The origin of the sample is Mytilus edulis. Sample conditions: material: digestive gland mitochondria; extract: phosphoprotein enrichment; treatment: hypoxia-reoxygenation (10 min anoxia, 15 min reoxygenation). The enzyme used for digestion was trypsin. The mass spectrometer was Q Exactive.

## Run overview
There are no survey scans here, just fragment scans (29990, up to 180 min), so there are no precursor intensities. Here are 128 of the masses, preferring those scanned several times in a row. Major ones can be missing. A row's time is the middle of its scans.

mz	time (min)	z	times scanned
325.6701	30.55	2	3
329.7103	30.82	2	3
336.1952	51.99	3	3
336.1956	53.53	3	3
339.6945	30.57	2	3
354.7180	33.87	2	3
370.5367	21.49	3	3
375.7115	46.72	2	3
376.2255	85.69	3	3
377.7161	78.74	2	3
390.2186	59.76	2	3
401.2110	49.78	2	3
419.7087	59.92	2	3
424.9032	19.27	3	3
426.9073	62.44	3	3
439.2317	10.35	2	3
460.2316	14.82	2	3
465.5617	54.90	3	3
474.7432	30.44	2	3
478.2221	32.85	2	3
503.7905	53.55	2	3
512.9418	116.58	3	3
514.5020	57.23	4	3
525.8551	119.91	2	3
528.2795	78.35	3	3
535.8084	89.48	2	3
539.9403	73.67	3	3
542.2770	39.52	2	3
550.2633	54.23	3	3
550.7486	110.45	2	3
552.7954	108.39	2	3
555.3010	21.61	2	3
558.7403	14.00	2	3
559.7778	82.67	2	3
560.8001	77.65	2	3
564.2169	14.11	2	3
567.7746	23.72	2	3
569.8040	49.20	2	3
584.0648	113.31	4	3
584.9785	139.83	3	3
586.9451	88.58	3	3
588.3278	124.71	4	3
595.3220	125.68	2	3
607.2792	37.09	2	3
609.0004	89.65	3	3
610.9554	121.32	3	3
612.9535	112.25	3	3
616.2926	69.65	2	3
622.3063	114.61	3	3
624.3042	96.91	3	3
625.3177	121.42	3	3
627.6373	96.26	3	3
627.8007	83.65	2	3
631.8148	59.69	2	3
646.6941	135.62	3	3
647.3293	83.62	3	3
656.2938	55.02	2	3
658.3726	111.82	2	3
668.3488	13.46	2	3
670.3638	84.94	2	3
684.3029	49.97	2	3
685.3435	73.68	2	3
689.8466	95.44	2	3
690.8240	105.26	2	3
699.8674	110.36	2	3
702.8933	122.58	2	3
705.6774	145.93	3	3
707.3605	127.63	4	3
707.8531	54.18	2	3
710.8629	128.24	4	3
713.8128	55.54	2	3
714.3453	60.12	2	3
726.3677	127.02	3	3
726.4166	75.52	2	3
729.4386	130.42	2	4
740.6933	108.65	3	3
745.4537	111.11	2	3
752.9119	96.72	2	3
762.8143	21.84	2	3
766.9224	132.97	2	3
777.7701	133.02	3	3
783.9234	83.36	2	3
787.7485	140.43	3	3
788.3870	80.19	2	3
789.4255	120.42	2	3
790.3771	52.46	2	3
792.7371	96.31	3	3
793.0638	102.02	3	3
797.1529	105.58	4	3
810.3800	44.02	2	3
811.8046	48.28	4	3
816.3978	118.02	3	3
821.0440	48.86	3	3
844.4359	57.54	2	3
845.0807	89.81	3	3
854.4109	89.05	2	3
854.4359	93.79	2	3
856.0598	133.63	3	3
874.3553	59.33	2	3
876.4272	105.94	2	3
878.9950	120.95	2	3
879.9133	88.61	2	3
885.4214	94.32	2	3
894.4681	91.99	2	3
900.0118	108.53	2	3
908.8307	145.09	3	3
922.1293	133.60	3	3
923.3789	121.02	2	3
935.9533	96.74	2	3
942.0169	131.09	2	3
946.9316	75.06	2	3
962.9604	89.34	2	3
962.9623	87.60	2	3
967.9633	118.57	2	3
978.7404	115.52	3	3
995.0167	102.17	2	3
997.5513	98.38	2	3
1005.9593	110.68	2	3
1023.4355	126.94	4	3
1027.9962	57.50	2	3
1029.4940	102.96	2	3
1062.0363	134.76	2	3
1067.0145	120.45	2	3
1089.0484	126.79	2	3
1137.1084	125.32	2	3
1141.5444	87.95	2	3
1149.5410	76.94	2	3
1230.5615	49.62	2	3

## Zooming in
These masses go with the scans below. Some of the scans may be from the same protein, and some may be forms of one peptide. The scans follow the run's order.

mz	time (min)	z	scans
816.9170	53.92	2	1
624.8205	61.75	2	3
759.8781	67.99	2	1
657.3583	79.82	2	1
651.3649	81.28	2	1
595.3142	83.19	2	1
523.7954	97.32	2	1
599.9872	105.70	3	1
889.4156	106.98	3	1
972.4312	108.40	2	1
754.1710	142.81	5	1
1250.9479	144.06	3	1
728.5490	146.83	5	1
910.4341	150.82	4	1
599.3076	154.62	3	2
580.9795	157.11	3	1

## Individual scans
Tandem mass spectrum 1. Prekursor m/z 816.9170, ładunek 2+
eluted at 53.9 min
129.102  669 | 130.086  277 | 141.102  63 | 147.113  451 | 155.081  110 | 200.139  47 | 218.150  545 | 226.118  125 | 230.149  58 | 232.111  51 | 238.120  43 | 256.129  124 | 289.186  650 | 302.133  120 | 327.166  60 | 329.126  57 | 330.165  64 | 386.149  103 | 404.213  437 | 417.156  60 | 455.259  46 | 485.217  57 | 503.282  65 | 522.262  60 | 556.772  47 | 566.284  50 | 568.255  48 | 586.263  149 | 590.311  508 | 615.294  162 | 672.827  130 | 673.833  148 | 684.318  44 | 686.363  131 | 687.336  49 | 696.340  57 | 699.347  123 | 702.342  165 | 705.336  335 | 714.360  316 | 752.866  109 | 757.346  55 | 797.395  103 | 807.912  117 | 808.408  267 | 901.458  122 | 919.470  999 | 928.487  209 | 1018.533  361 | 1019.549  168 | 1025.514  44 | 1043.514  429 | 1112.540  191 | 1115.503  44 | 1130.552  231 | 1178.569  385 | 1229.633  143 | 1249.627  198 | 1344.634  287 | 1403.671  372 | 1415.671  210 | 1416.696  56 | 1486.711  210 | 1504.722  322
Labelled peaks: {"147.113": "y1", "218.150": "y2", "289.186": "y3", "404.213": "y4", "503.282": "y5", "590.311": "y6", "705.336": "y7", "919.470": "y9", "1018.533": "y10", "1178.569": "y11", "673.833": "y13^2", "1403.671": "y14", "702.342": "y14^2", "1504.722": "y15", "752.866": "y15^2", "230.149": "b2", "455.259": "b5", "615.294": "b6", "714.360": "b7", "928.487": "b9", "1043.514": "b10", "522.262": "b10^2", "1130.552": "b11", "1229.633": "b12", "1344.634": "b13", "672.827": "b13^2", "1415.671": "b14", "1486.711": "b15", "129.102": "y1-H2O", "130.086": "y1-NH3", "200.139": "y2-H2O", "687.336": "y7-H2O", "901.458": "y9-H2O", "696.340": "b7-H2O", "797.395": "b8-H2O", "1025.514": "b10-H2O", "1112.540": "b11-H2O", "556.772": "b11-H2O^2", "699.347": "b14-H2O^2", "686.363": "a7", "807.912": "parent-H2O^2", "808.408": "parent-NH3^2", "155.081": "int(GP)", "226.118": "int(GPA)", "238.120": "int(TGP-H2O)", "256.129": "int(TGP)", "302.133": "int(DSV)", "327.166": "int(TGPA)", "329.126": "int(PAC(+57.02))", "330.165": "int(TLD)", "386.149": "int(GPAC(+57.02))"}
ID: KTGPAC(+57.02)VTLDSVDAAK, probability 99%
Protein: Protein disulfide-isomerase (MEDL_49254, A0A8S3TYR7)

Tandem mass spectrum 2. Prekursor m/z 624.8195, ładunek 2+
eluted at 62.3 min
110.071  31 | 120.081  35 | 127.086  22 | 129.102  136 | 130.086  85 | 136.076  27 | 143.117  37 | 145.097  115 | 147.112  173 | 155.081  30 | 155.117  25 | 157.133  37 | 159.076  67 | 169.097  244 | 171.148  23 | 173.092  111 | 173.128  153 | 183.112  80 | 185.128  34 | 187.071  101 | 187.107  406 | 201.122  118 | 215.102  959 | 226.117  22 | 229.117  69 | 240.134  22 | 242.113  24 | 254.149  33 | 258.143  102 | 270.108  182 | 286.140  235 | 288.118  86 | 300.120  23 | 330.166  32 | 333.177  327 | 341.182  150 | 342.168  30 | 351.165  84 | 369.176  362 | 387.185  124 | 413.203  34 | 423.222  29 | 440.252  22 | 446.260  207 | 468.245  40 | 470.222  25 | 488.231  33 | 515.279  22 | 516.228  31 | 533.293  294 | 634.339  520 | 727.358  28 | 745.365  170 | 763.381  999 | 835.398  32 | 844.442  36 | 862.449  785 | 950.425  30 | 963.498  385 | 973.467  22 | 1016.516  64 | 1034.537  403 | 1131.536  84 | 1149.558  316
Labelled peaks: {"147.112": "y1", "333.177": "y3", "446.260": "y4", "533.293": "y5", "634.339": "y6", "763.381": "y7", "862.449": "y8", "963.498": "y9", "1034.537": "y10", "1149.558": "y11", "215.102": "b2", "286.140": "b3", "387.185": "b4", "129.102": "y1-H2O", "130.086": "y1-NH3", "515.279": "y5-H2O", "745.365": "y7-H2O", "844.442": "y8-H2O", "1016.516": "y10-H2O", "369.176": "b4-H2O", "468.245": "b5-H2O", "187.107": "a2", "258.143": "a3", "145.097": "int(AT-CO)", "155.081": "int(AT-H2O)", "159.076": "int(DA-CO)", "173.092": "int(AT)", "173.128": "int(TV-CO)", "183.112": "int(TV-H2O)", "187.071": "int(DA)", "201.122": "int(TV)", "229.117": "int(VE)", "270.108": "int(DAT-H2O)", "288.118": "int(DAT)", "330.166": "int(TVE)"}
ID: VDATVETSLGEK, probability 99%
Protein: Protein disulfide-isomerase (MEDL_49254, A0A8S3TYR7)

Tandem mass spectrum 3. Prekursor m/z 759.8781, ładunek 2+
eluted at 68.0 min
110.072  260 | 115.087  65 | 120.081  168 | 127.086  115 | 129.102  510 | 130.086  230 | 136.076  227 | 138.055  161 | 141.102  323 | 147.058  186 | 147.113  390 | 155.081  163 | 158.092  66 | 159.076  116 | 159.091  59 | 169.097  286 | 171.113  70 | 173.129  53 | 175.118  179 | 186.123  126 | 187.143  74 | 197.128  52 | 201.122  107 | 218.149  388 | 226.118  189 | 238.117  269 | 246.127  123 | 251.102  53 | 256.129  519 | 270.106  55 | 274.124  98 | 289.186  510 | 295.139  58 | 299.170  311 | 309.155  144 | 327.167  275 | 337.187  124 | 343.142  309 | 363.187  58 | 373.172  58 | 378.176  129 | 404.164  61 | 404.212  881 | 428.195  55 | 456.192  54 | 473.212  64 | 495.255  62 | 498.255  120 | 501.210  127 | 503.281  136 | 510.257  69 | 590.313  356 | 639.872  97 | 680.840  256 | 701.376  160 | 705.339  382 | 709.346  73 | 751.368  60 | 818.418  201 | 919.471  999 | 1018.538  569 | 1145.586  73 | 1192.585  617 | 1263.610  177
Compared with scan 1, the neutral mass is about 114.08 Da lighter. Recurring here: scan 1's y2, y3, y4, y5, y6, y7, y9 and y10. Moved by the same mass: that scan's b6 to 501.210 (b5 here).
Labelled peaks: {"147.113": "y1", "218.149": "y2", "289.186": "y3", "404.212": "y4", "503.281": "y5", "590.313": "y6", "705.339": "y7", "818.418": "y8", "919.471": "y9", "1018.538": "y10", "1192.585": "y11", "1263.610": "y12", "680.840": "y13^2", "709.346": "y14^2", "159.076": "b2", "256.129": "b3", "327.167": "b4", "501.210": "b5", "129.102": "y1-H2O", "130.086": "y1-NH3", "201.122": "y2-NH3", "238.117": "b3-H2O", "309.155": "b4-H2O", "299.170": "a4", "473.212": "a5", "751.368": "parent-NH3^2", "127.086": "int(GP-CO)", "141.102": "int(PA-CO)", "155.081": "int(GP)", "169.097": "int(PA)", "226.118": "int(GPA)", "343.142": "int(PAC(+71.04))", "373.172": "int(SVDA)"}
ID: TGPAC(+71.04)VTLDSVDAAK, probability 90%
Protein: Protein disulfide-isomerase (MEDL_49254, A0A8S3TYR7)

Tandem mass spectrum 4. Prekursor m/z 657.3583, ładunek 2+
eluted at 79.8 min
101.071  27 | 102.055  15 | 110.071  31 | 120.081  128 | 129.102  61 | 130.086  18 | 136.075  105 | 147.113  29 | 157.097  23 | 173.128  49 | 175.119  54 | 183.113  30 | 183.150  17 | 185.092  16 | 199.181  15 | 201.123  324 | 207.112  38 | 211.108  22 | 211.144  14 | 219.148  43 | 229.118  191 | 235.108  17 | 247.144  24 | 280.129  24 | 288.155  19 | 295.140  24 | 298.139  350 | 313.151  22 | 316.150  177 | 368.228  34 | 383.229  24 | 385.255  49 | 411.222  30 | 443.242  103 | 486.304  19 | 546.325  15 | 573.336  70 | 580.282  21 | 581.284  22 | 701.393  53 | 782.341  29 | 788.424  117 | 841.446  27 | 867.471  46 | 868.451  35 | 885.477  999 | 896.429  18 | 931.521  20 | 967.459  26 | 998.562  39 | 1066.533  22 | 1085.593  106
Labelled peaks: {"175.119": "y1", "385.255": "y3", "486.304": "y4", "573.336": "y5", "701.393": "y6", "788.424": "y7", "885.477": "y8", "443.242": "y8^2", "998.562": "y9", "1085.593": "y10", "229.118": "b2", "316.150": "b3", "368.228": "y3-NH3", "867.471": "y8-H2O", "868.451": "y8-NH3", "211.108": "b2-H2O", "298.139": "b3-H2O", "411.222": "b4-H2O", "201.123": "a2", "288.155": "a3", "157.097": "int(PS-CO)", "183.150": "int(LP-CO)", "185.092": "int(PS)", "211.144": "int(LP)", "295.140": "int(PSQ-H2O)", "313.151": "int(PSQ)", "101.071": "immonium Q"}
ID: DLSLPSQSTPIR, probability 99%
Protein: SRCR domain-containing protein (MEDL_37353, A0A8S3SWP0)

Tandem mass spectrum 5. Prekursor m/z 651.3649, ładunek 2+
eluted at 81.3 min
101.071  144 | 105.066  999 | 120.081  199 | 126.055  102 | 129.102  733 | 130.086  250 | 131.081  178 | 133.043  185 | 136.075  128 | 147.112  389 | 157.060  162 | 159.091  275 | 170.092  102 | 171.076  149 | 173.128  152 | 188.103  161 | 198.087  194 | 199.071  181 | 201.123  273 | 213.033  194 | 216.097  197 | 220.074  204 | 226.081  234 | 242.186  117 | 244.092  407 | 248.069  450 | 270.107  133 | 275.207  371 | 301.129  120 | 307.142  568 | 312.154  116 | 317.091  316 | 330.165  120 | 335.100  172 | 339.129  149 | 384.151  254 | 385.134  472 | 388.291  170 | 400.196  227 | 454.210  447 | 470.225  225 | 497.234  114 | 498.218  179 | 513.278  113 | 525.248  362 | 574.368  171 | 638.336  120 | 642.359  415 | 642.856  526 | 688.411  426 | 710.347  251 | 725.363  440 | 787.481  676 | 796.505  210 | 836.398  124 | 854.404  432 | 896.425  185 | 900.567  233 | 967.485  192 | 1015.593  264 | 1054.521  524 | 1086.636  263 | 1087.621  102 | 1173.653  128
Labelled peaks: {"147.112": "y1", "275.207": "y2", "388.291": "y3", "574.368": "y4", "688.411": "y5", "787.481": "y6", "900.567": "y7", "1015.593": "y8", "1086.636": "y9", "1173.653": "y10", "216.097": "b2", "129.102": "y1-H2O", "130.086": "y1-NH3", "198.087": "b2-H2O", "199.071": "b2-NH3", "270.107": "b3-NH3", "384.151": "b4-H2O", "385.134": "b4-NH3", "497.234": "b5-H2O", "498.218": "b5-NH3", "710.347": "b7-H2O", "896.425": "b8-H2O", "101.071": "a1", "188.103": "a2", "642.359": "parent-H2O^2", "642.856": "parent-NH3^2", "242.186": "int(LK)", "301.129": "int(NW)", "400.196": "int(VNW)", "513.278": "int(IVNW)", "159.091": "immonium W"}
ID: QSADIVNWLKK, probability 99%
Protein: Protein disulfide-isomerase (MEDL_49254, A0A8S3TYR7)

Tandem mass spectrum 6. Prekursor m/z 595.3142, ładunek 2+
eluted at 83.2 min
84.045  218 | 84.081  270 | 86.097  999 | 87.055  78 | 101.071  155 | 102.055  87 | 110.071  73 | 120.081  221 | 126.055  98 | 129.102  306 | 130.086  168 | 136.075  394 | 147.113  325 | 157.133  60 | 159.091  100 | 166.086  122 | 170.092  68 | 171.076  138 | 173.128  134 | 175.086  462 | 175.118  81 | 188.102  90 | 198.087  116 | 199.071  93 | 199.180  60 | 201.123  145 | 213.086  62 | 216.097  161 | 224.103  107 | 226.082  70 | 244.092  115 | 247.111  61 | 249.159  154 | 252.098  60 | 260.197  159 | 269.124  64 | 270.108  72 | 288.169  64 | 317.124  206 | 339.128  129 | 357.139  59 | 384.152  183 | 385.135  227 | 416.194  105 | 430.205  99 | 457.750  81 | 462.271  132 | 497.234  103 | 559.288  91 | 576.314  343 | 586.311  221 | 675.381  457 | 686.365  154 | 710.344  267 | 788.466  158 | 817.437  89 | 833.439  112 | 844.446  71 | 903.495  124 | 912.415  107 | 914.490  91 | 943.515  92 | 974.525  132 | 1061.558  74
Against scan 5, this peptide measures about 112.10 Da lighter. The peaks in common include scan 5's b2 and y1. Shifted by that mass: scan 5's y4 to 462.271 (y3 here), y5 to 576.314 (y4 here), y6 to 675.381 (y5 here), y7 to 788.466 (y6 here), y8 to 903.495 (y7 here).
Labelled peaks: {"147.113": "y1", "260.197": "y2", "462.271": "y3", "576.314": "y4", "675.381": "y5", "788.466": "y6", "903.495": "y7", "974.525": "y8", "1061.558": "y9", "216.097": "b2", "129.102": "y1-H2O", "130.086": "y1-NH3", "559.288": "y4-NH3", "198.087": "b2-H2O", "199.071": "b2-NH3", "269.124": "b3-H2O", "270.108": "b3-NH3", "384.152": "b4-H2O", "385.135": "b4-NH3", "497.234": "b5-H2O", "710.344": "b7-H2O", "912.415": "b8-H2O", "101.071": "a1", "188.102": "a2", "586.311": "parent-H2O^2", "317.124": "int(NW(+15.99))", "416.194": "int(VNW(+15.99))", "430.205": "int(NW(+15.99)L)", "84.045": "immonium Q-NH3", "84.081": "immonium K-NH3", "86.097": "immonium L/I", "87.055": "immonium N", "159.091": "immonium W"}
ID: QSADIVNW(+15.99)LK, probability 90%
Protein: Protein disulfide-isomerase (MEDL_49254, A0A8S3TYR7)

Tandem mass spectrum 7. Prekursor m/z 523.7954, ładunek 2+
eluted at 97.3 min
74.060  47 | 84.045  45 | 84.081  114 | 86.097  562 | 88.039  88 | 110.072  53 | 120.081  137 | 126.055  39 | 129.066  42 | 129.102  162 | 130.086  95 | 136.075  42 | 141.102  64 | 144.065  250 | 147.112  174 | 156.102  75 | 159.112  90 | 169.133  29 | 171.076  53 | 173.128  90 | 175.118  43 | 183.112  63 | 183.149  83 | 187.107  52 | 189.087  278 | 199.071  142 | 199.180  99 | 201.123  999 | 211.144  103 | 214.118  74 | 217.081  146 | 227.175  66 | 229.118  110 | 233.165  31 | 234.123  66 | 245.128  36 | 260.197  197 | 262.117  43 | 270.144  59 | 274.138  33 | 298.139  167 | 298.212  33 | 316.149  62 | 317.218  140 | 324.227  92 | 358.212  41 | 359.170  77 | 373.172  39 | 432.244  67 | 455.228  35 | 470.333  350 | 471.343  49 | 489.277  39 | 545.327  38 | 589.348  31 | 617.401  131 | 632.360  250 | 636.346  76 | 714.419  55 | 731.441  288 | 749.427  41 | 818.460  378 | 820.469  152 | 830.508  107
Labelled peaks: {"147.112": "y1", "432.244": "y4", "545.327": "y5", "632.360": "y6", "201.123": "b2", "316.149": "b3", "129.102": "y1-H2O", "130.086": "y1-NH3", "187.107": "y2-NH3", "183.112": "b2-H2O", "298.139": "b3-H2O", "173.128": "a2", "74.060": "immonium T", "84.081": "immonium K-NH3", "86.097": "immonium L/I", "88.039": "immonium D"}
ID: VTN(+0.98)VSLIDGK, probability 80% / VTNVSLIDGK isolated at M+1, probability 5%
A deamidated peptide is hard to tell from a heavier isotope of the unmodified one.
Protein: SRCR domain-containing protein (MEDL_37353, A0A8S3SWP0)
Probably co-isolated: DTVNFPILK, 2+, precursor 523.80. Ions: b2 217.081, y2 260.197, y4 470.333, y5 617.401, y6 731.441, y7 830.508

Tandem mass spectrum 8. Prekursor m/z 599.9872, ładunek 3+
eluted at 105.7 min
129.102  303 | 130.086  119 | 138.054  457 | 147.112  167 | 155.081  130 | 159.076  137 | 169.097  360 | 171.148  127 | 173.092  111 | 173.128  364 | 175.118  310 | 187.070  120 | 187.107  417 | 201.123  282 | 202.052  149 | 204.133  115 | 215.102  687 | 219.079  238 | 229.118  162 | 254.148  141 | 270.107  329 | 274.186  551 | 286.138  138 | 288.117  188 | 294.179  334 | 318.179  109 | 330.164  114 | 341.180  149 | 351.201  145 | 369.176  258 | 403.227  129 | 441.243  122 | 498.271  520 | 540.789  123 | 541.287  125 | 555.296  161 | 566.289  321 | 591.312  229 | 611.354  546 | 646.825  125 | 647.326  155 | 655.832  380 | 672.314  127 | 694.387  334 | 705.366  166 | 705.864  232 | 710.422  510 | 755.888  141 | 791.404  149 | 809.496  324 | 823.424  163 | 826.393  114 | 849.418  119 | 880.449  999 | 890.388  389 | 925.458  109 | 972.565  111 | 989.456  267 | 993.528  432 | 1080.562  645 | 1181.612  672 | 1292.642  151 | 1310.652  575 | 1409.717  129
Labelled peaks: {"147.112": "y1", "294.179": "y2", "441.243": "y3", "498.271": "y4", "611.354": "y5", "710.422": "y6", "809.496": "y7", "219.079": "b2", "890.388": "b7", "989.456": "b8", "129.102": "y1-H2O", "130.086": "y1-NH3", "155.081": "b2-CH4SO", "826.393": "b7-CH4SO", "925.458": "b8-CH4SO", "318.179": "int(IGF)"}
ID: AM(+15.99)IEK(+57.02)DEVVVIGFFK, probability 65%
Protein: Protein disulfide-isomerase (MEDL_49254, A0A8S3TYR7), if the peptide is right

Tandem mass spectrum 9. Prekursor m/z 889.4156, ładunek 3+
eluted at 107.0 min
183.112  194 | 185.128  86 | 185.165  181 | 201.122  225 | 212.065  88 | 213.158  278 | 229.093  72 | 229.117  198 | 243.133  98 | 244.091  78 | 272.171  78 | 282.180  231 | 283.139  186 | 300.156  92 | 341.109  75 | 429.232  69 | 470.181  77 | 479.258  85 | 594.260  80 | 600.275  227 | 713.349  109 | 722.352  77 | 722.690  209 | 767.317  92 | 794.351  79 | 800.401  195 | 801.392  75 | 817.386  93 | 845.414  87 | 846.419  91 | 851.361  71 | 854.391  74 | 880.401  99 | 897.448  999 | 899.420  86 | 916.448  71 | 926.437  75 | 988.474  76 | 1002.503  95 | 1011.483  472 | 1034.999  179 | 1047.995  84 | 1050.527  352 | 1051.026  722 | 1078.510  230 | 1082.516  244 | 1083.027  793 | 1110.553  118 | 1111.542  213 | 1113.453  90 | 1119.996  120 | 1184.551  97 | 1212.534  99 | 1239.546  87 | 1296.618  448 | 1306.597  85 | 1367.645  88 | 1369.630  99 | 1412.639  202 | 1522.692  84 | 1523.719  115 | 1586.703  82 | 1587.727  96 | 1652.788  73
Labelled peaks: {"600.275": "y4", "713.349": "y5", "800.401": "y6", "897.448": "y7", "1011.483": "y8", "1110.553": "y9", "1296.618": "y11", "1523.719": "y13", "229.093": "b2", "851.361": "b8", "1369.630": "b12", "899.420": "y15-NH3^2", "212.065": "b2-NH3", "341.109": "b3-NH3", "244.091": "int(DGA)", "300.156": "int(IGE)"}
ID: NNEDGAIHYQNIGEVNPSIYFDR isolated at M+1, probability 85%
Protein: SRCR domain-containing protein (MEDL_37353, A0A8S3SWP0)

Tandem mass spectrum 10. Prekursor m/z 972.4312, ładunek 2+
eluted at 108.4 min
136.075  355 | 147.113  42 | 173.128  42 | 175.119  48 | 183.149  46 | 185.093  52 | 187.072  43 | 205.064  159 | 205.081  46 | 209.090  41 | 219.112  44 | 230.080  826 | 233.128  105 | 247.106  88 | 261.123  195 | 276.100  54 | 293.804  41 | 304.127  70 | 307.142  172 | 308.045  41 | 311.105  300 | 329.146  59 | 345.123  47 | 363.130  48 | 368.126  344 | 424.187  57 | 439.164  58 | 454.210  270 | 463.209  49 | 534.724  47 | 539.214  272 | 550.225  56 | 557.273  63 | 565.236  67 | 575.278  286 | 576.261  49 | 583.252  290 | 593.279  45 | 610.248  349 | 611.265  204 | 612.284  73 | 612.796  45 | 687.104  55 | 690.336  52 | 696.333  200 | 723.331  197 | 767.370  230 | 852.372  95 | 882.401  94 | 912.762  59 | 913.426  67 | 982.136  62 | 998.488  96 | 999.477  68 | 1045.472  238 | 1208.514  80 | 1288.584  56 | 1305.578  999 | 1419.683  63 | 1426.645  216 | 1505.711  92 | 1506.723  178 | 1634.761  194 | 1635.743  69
Labelled peaks: {"147.113": "y1", "307.142": "y2", "454.210": "y3", "583.252": "y4", "696.333": "y5", "767.370": "y6", "882.401": "y7", "1045.472": "y8", "1305.578": "y10", "311.105": "b2", "368.126": "b3", "439.164": "b4", "565.236": "y4-H2O", "247.106": "b2-CH4SO", "304.127": "b3-CH4SO", "575.278": "b6-CH4SO", "1426.645": "b13-CH4SO", "187.072": "int(DA)", "205.064": "int(M(+15.99)G)", "233.128": "int(PY-CO)", "261.123": "int(PY)", "276.100": "int(M(+15.99)GA)", "363.130": "int(M(+15.99)GAS)", "424.187": "int(PYY)", "539.214": "int(PYYD)", "610.248": "int(PYYDA)", "723.331": "int(PYYDAI)", "136.075": "immonium Y"}
ID: YM(+15.99)GASLPYYDAIEFC(+57.02)K, probability 99%
Protein: SRCR domain-containing protein (MEDL_37353, A0A8S3SWP0)

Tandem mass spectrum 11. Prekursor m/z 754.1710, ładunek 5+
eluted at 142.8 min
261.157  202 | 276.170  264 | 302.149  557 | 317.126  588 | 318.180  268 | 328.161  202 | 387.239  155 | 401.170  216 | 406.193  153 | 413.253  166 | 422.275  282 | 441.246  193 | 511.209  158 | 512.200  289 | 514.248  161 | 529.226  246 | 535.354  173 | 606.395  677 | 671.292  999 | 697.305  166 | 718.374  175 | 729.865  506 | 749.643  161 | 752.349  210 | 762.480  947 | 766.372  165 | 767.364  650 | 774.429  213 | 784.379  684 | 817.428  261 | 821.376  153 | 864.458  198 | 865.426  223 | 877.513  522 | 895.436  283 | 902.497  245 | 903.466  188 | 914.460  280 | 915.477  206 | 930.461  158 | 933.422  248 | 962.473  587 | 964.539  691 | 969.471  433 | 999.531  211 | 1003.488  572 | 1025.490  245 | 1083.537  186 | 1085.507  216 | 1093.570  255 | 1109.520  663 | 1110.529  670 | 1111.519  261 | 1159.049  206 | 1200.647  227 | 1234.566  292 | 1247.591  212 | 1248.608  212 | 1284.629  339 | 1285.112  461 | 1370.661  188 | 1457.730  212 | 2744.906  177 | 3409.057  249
Labelled peaks: {"422.275": "y3", "535.354": "y4", "606.395": "y5", "762.480": "y7", "877.513": "y8", "964.539": "y9", "1093.570": "y10", "895.436": "y15^2", "1025.490": "y17^2", "1234.566": "y21^2", "1285.112": "y22^2", "1109.520": "y29^3", "328.161": "b4", "441.246": "b5", "671.292": "b7", "784.379": "b8", "1085.507": "b11", "766.372": "b8-H2O", "767.364": "b8-NH3", "261.157": "int(IF)", "276.170": "int(FK)", "302.149": "int(PFG)", "318.180": "int(FGI)"}
ID: AAQGIDDIPFGITSN(+0.98)TDIFKEYEM(+15.99)ESDGVALFKK, probability 55% / AAQGIDDIPFGITSNTDIFKEYEM(+15.99)ESDGVALFKK isolated at M+1, probability 35%
A deamidated peptide is hard to tell from a heavier isotope of the unmodified one.
Protein: Protein disulfide-isomerase (MEDL_49254, A0A8S3TYR7)

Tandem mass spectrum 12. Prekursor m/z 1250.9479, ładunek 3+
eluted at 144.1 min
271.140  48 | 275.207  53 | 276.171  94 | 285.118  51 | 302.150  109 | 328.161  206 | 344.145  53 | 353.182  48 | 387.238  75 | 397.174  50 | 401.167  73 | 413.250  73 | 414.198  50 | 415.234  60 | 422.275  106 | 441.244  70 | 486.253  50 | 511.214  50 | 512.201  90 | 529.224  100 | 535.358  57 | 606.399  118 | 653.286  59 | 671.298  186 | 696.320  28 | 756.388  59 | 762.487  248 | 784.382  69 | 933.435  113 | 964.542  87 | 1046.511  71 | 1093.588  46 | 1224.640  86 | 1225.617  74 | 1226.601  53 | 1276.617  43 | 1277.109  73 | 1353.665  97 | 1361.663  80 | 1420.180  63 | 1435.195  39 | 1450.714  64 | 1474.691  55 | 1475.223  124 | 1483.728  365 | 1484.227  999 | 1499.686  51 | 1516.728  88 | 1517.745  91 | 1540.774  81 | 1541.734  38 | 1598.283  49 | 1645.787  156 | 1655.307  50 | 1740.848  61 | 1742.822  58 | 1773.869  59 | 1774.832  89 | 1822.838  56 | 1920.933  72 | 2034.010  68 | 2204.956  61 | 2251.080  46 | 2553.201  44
Labelled peaks: {"275.207": "y2", "422.275": "y3", "535.358": "y4", "606.399": "y5", "762.487": "y7", "964.542": "y9", "1093.588": "y10", "1224.640": "y11", "1353.665": "y12", "1516.728": "y13", "1645.787": "y14", "1773.869": "y15", "1920.933": "y16", "2034.010": "y17", "1276.617": "y22^2", "1361.663": "y24^2", "1435.195": "y25^2", "1483.728": "y26^2", "1655.307": "y29^2", "271.140": "b3", "328.161": "b4", "441.244": "b5", "671.298": "b7", "784.382": "b8", "1499.686": "y13-NH3", "1475.223": "y26-NH3^2", "653.286": "b7-H2O", "413.250": "a5", "756.388": "a8", "276.171": "int(FK)", "302.150": "int(PFG)", "344.145": "int(IDD)", "401.167": "int(GIDD)", "414.198": "int(QGID)", "415.234": "int(IPFG)", "1277.109": "y22^2 iso1", "1484.227": "y26^2 iso1", "1517.745": "y13 iso1"}
ID: AAQGIDDIPFGITSNTDIFKEYEMESDGVALFKK isolated at M+1, probability 90% / AAQGIDDIPFGITSN(+0.98)TDIFKEYEMESDGVALFKK, probability 5%
A deamidated peptide is hard to tell from a heavier isotope of the unmodified one.
Protein: Protein disulfide-isomerase (MEDL_49254, A0A8S3TYR7)

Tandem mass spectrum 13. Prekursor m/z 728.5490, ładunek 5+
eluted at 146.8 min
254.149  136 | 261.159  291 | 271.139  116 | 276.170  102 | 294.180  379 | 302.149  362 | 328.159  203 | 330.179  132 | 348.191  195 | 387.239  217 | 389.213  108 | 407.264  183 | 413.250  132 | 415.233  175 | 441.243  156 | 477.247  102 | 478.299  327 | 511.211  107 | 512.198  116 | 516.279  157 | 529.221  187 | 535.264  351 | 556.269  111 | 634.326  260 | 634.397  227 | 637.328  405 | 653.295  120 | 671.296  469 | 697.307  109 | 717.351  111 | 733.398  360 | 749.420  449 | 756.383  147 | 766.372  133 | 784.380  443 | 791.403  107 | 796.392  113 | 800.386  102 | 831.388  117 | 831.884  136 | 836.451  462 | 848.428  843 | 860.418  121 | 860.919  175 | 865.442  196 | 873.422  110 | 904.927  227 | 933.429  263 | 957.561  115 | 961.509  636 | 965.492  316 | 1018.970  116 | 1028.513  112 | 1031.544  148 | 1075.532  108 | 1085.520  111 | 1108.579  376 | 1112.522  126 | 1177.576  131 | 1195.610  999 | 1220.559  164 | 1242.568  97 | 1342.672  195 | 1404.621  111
Labelled peaks: {"294.180": "y2", "407.264": "y3", "478.299": "y4", "634.397": "y6", "749.420": "y7", "836.451": "y8", "965.492": "y9", "1112.522": "y10", "1404.621": "y12", "831.388": "y14^2", "904.927": "y15^2", "1018.970": "y17^2", "1220.559": "y21^2", "271.139": "b3", "328.159": "b4", "441.243": "b5", "556.269": "b6", "671.296": "b7", "784.380": "b8", "1028.513": "b10", "1085.520": "b11", "276.170": "y2-H2O", "1177.576": "y11-CH4SO", "653.295": "b7-H2O", "766.372": "b8-H2O", "413.250": "a5", "756.383": "a8", "302.149": "int(PFG)", "415.233": "int(IPFG)", "516.279": "int(PFGIT)", "831.884": "y14^2 iso1"}
ID: AAQGIDDIPFGITSNTDIFKEYEM(+15.99)ESDGVALFK isolated at M+1, probability 85% / AAQGIDDIPFGITSN(+0.98)TDIFKEYEM(+15.99)ESDGVALFK, probability 10%
A deamidated peptide is hard to tell from a heavier isotope of the unmodified one.
Protein: Protein disulfide-isomerase (MEDL_49254, A0A8S3TYR7)

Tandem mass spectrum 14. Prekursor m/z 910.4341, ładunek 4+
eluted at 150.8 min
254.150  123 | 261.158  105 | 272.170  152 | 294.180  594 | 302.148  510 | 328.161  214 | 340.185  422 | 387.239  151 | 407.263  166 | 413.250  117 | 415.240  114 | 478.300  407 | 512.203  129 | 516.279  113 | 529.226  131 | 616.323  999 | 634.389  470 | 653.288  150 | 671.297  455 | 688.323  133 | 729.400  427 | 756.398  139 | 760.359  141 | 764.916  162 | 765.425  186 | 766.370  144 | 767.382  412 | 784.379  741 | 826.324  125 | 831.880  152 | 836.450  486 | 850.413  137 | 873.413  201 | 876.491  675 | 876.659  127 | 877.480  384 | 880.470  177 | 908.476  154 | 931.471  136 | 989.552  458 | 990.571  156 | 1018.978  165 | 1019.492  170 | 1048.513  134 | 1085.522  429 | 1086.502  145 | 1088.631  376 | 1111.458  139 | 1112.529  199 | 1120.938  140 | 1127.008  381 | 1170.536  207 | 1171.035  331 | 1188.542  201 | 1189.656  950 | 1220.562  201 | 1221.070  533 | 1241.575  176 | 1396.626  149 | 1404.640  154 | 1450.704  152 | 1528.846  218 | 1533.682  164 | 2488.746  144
Labelled peaks: {"294.180": "y2", "407.263": "y3", "478.300": "y4", "634.389": "y6", "836.450": "y8", "1112.529": "y10", "1241.575": "y11", "1404.640": "y12", "1533.682": "y13", "1018.978": "y17^2", "1127.008": "y19^2", "1170.536": "y20^2", "1221.070": "y21^2", "328.161": "b4", "671.297": "b7", "784.379": "b8", "1085.522": "b11", "653.288": "b7-H2O", "766.370": "b8-H2O", "302.148": "int(PFG)", "516.279": "int(PFGIT)", "1171.035": "y20^2 iso1"}
ID: AAQGIDDIPFGITSN(+0.98)TDIFKEYEM(+15.99)ESDGVALFK, probability 95%
Protein: Protein disulfide-isomerase (MEDL_49254, A0A8S3TYR7)

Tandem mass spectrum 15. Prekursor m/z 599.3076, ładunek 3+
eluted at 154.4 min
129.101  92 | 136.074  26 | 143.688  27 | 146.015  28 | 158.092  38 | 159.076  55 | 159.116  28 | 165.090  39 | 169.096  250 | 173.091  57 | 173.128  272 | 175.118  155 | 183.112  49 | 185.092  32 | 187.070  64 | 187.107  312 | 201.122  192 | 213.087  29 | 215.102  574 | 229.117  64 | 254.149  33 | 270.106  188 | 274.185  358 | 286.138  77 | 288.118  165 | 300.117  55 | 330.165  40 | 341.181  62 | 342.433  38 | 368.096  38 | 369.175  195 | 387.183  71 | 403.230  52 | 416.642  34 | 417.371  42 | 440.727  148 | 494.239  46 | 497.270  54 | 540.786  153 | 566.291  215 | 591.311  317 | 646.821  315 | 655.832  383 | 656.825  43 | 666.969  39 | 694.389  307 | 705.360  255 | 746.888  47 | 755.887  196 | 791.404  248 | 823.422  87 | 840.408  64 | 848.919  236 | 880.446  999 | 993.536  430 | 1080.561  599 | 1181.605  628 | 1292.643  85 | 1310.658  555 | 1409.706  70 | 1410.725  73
Relative to scan 2, the neutral mass is about 547.28 Da heavier. Recurring here: scan 2's b2, b3 and b4. Shifted by that mass: scan 2's y1 to 694.389 (y5 here), y3 to 880.446 (y7 here), y4 to 993.536 (y8 here), y5 to 1080.561 (y9 here), y6 to 1181.605 (y10 here).
Labelled peaks: {"175.118": "y1", "274.185": "y2", "403.230": "y3", "566.291": "y4", "694.389": "y5", "823.422": "y6", "880.446": "y7", "440.727": "y7^2", "993.536": "y8", "497.270": "y8^2", "1080.561": "y9", "540.786": "y9^2", "1181.605": "y10", "591.311": "y10^2", "1310.658": "y11", "655.832": "y11^2", "1409.706": "y12", "705.360": "y12^2", "755.887": "y13^2", "791.404": "y14^2", "848.919": "y15^2", "215.102": "b2", "286.138": "b3", "387.183": "b4", "158.092": "y1-NH3", "1292.643": "y11-H2O", "646.821": "y11-H2O^2", "746.888": "y13-H2O^2", "840.408": "y15-NH3^2", "369.175": "b4-H2O", "187.107": "a2", "159.076": "int(DA-CO)", "173.091": "int(AT)", "173.128": "int(TV-CO)", "183.112": "int(TV-H2O)", "187.070": "int(DA)", "201.122": "int(TV)", "229.117": "int(VE)", "270.106": "int(DAT-H2O)", "288.118": "int(DAT)", "330.165": "int(TVE)", "136.074": "immonium Y"}
ID: VDATVETSLGEKYEVR, probability 99%
Protein: Protein disulfide-isomerase (MEDL_49254, A0A8S3TYR7)

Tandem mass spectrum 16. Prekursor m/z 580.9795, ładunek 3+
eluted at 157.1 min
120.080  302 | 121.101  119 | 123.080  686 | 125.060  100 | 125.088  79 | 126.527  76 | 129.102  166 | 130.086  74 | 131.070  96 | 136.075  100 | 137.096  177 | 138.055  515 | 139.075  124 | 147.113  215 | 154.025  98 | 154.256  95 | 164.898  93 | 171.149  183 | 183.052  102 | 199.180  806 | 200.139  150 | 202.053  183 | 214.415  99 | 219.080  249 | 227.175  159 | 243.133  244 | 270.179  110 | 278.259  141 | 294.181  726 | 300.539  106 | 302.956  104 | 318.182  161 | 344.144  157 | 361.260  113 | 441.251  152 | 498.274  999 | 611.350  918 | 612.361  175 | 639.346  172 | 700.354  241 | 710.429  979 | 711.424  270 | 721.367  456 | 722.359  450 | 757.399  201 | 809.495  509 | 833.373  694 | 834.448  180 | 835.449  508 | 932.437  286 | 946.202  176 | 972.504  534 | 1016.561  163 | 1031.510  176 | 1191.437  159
Labelled peaks: {"147.113": "y1", "294.181": "y2", "441.251": "y3", "498.274": "y4", "611.350": "y5", "710.429": "y6", "809.495": "y7", "835.449": "y14^2", "219.080": "b2", "833.373": "b7", "932.437": "b8", "1031.510": "b9", "129.102": "y1-H2O", "130.086": "y1-NH3", "243.133": "int(IE)", "318.182": "int(IGF)", "344.144": "int(DEV)", "120.080": "immonium F"}
ID: AM(+15.99)IEKDEVVVIGFFK, probability 99%
Protein: Protein disulfide-isomerase (MEDL_49254, A0A8S3TYR7)

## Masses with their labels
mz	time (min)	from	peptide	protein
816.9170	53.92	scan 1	KTGPAC(+57.02)VTLDSVDAAK	Protein disulfide-isomerase (A0A8S3TYR7)
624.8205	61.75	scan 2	VDATVETSLGEK	Protein disulfide-isomerase (A0A8S3TYR7)
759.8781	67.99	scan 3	TGPAC(+71.04)VTLDSVDAAK	Protein disulfide-isomerase (A0A8S3TYR7)
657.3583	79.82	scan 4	DLSLPSQSTPIR	SRCR domain-containing protein (A0A8S3SWP0)
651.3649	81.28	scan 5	QSADIVNWLKK	Protein disulfide-isomerase (A0A8S3TYR7)
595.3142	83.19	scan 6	QSADIVNW(+15.99)LK	Protein disulfide-isomerase (A0A8S3TYR7)
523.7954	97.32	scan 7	VTN(+0.98)VSLIDGK (uncertain)	SRCR domain-containing protein (A0A8S3SWP0)
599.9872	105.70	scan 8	AM(+15.99)IEK(+57.02)DEVVVIGFFK (uncertain)	Protein disulfide-isomerase (A0A8S3TYR7), if the peptide is right
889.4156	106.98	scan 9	NNEDGAIHYQNIGEVNPSIYFDR isolated at M+1	SRCR domain-containing protein (A0A8S3SWP0)
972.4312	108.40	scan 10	YM(+15.99)GASLPYYDAIEFC(+57.02)K	SRCR domain-containing protein (A0A8S3SWP0)
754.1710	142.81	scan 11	AAQGIDDIPFGITSN(+0.98)TDIFKEYEM(+15.99)ESDGVALFKK (uncertain)	Protein disulfide-isomerase (A0A8S3TYR7)
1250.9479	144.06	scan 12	AAQGIDDIPFGITSNTDIFKEYEMESDGVALFKK isolated at M+1	Protein disulfide-isomerase (A0A8S3TYR7)
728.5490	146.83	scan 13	AAQGIDDIPFGITSNTDIFKEYEM(+15.99)ESDGVALFK isolated at M+1	Protein disulfide-isomerase (A0A8S3TYR7)
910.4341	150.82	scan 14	AAQGIDDIPFGITSN(+0.98)TDIFKEYEM(+15.99)ESDGVALFK	Protein disulfide-isomerase (A0A8S3TYR7)
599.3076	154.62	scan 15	VDATVETSLGEKYEVR	Protein disulfide-isomerase (A0A8S3TYR7)
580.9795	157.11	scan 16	AM(+15.99)IEKDEVVVIGFFK	Protein disulfide-isomerase (A0A8S3TYR7)

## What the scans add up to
- Scans 1, 2, 3, 5, 6, 11, 12, 13, 14, 15 and 16: 9 peptides of Protein disulfide-isomerase (MEDL_49254, A0A8S3TYR7). These scans cover residues 81-96, 117-158 and 171-204 of its 497 residues. Scan 8 may belong here too.
- Scans 4, 7, 9 and 10: 4 peptides of SRCR domain-containing protein (MEDL_37353, A0A8S3SWP0). These scans cover residues 193-204, 674-696, 934-943 and 958-973 of its 1489 residues.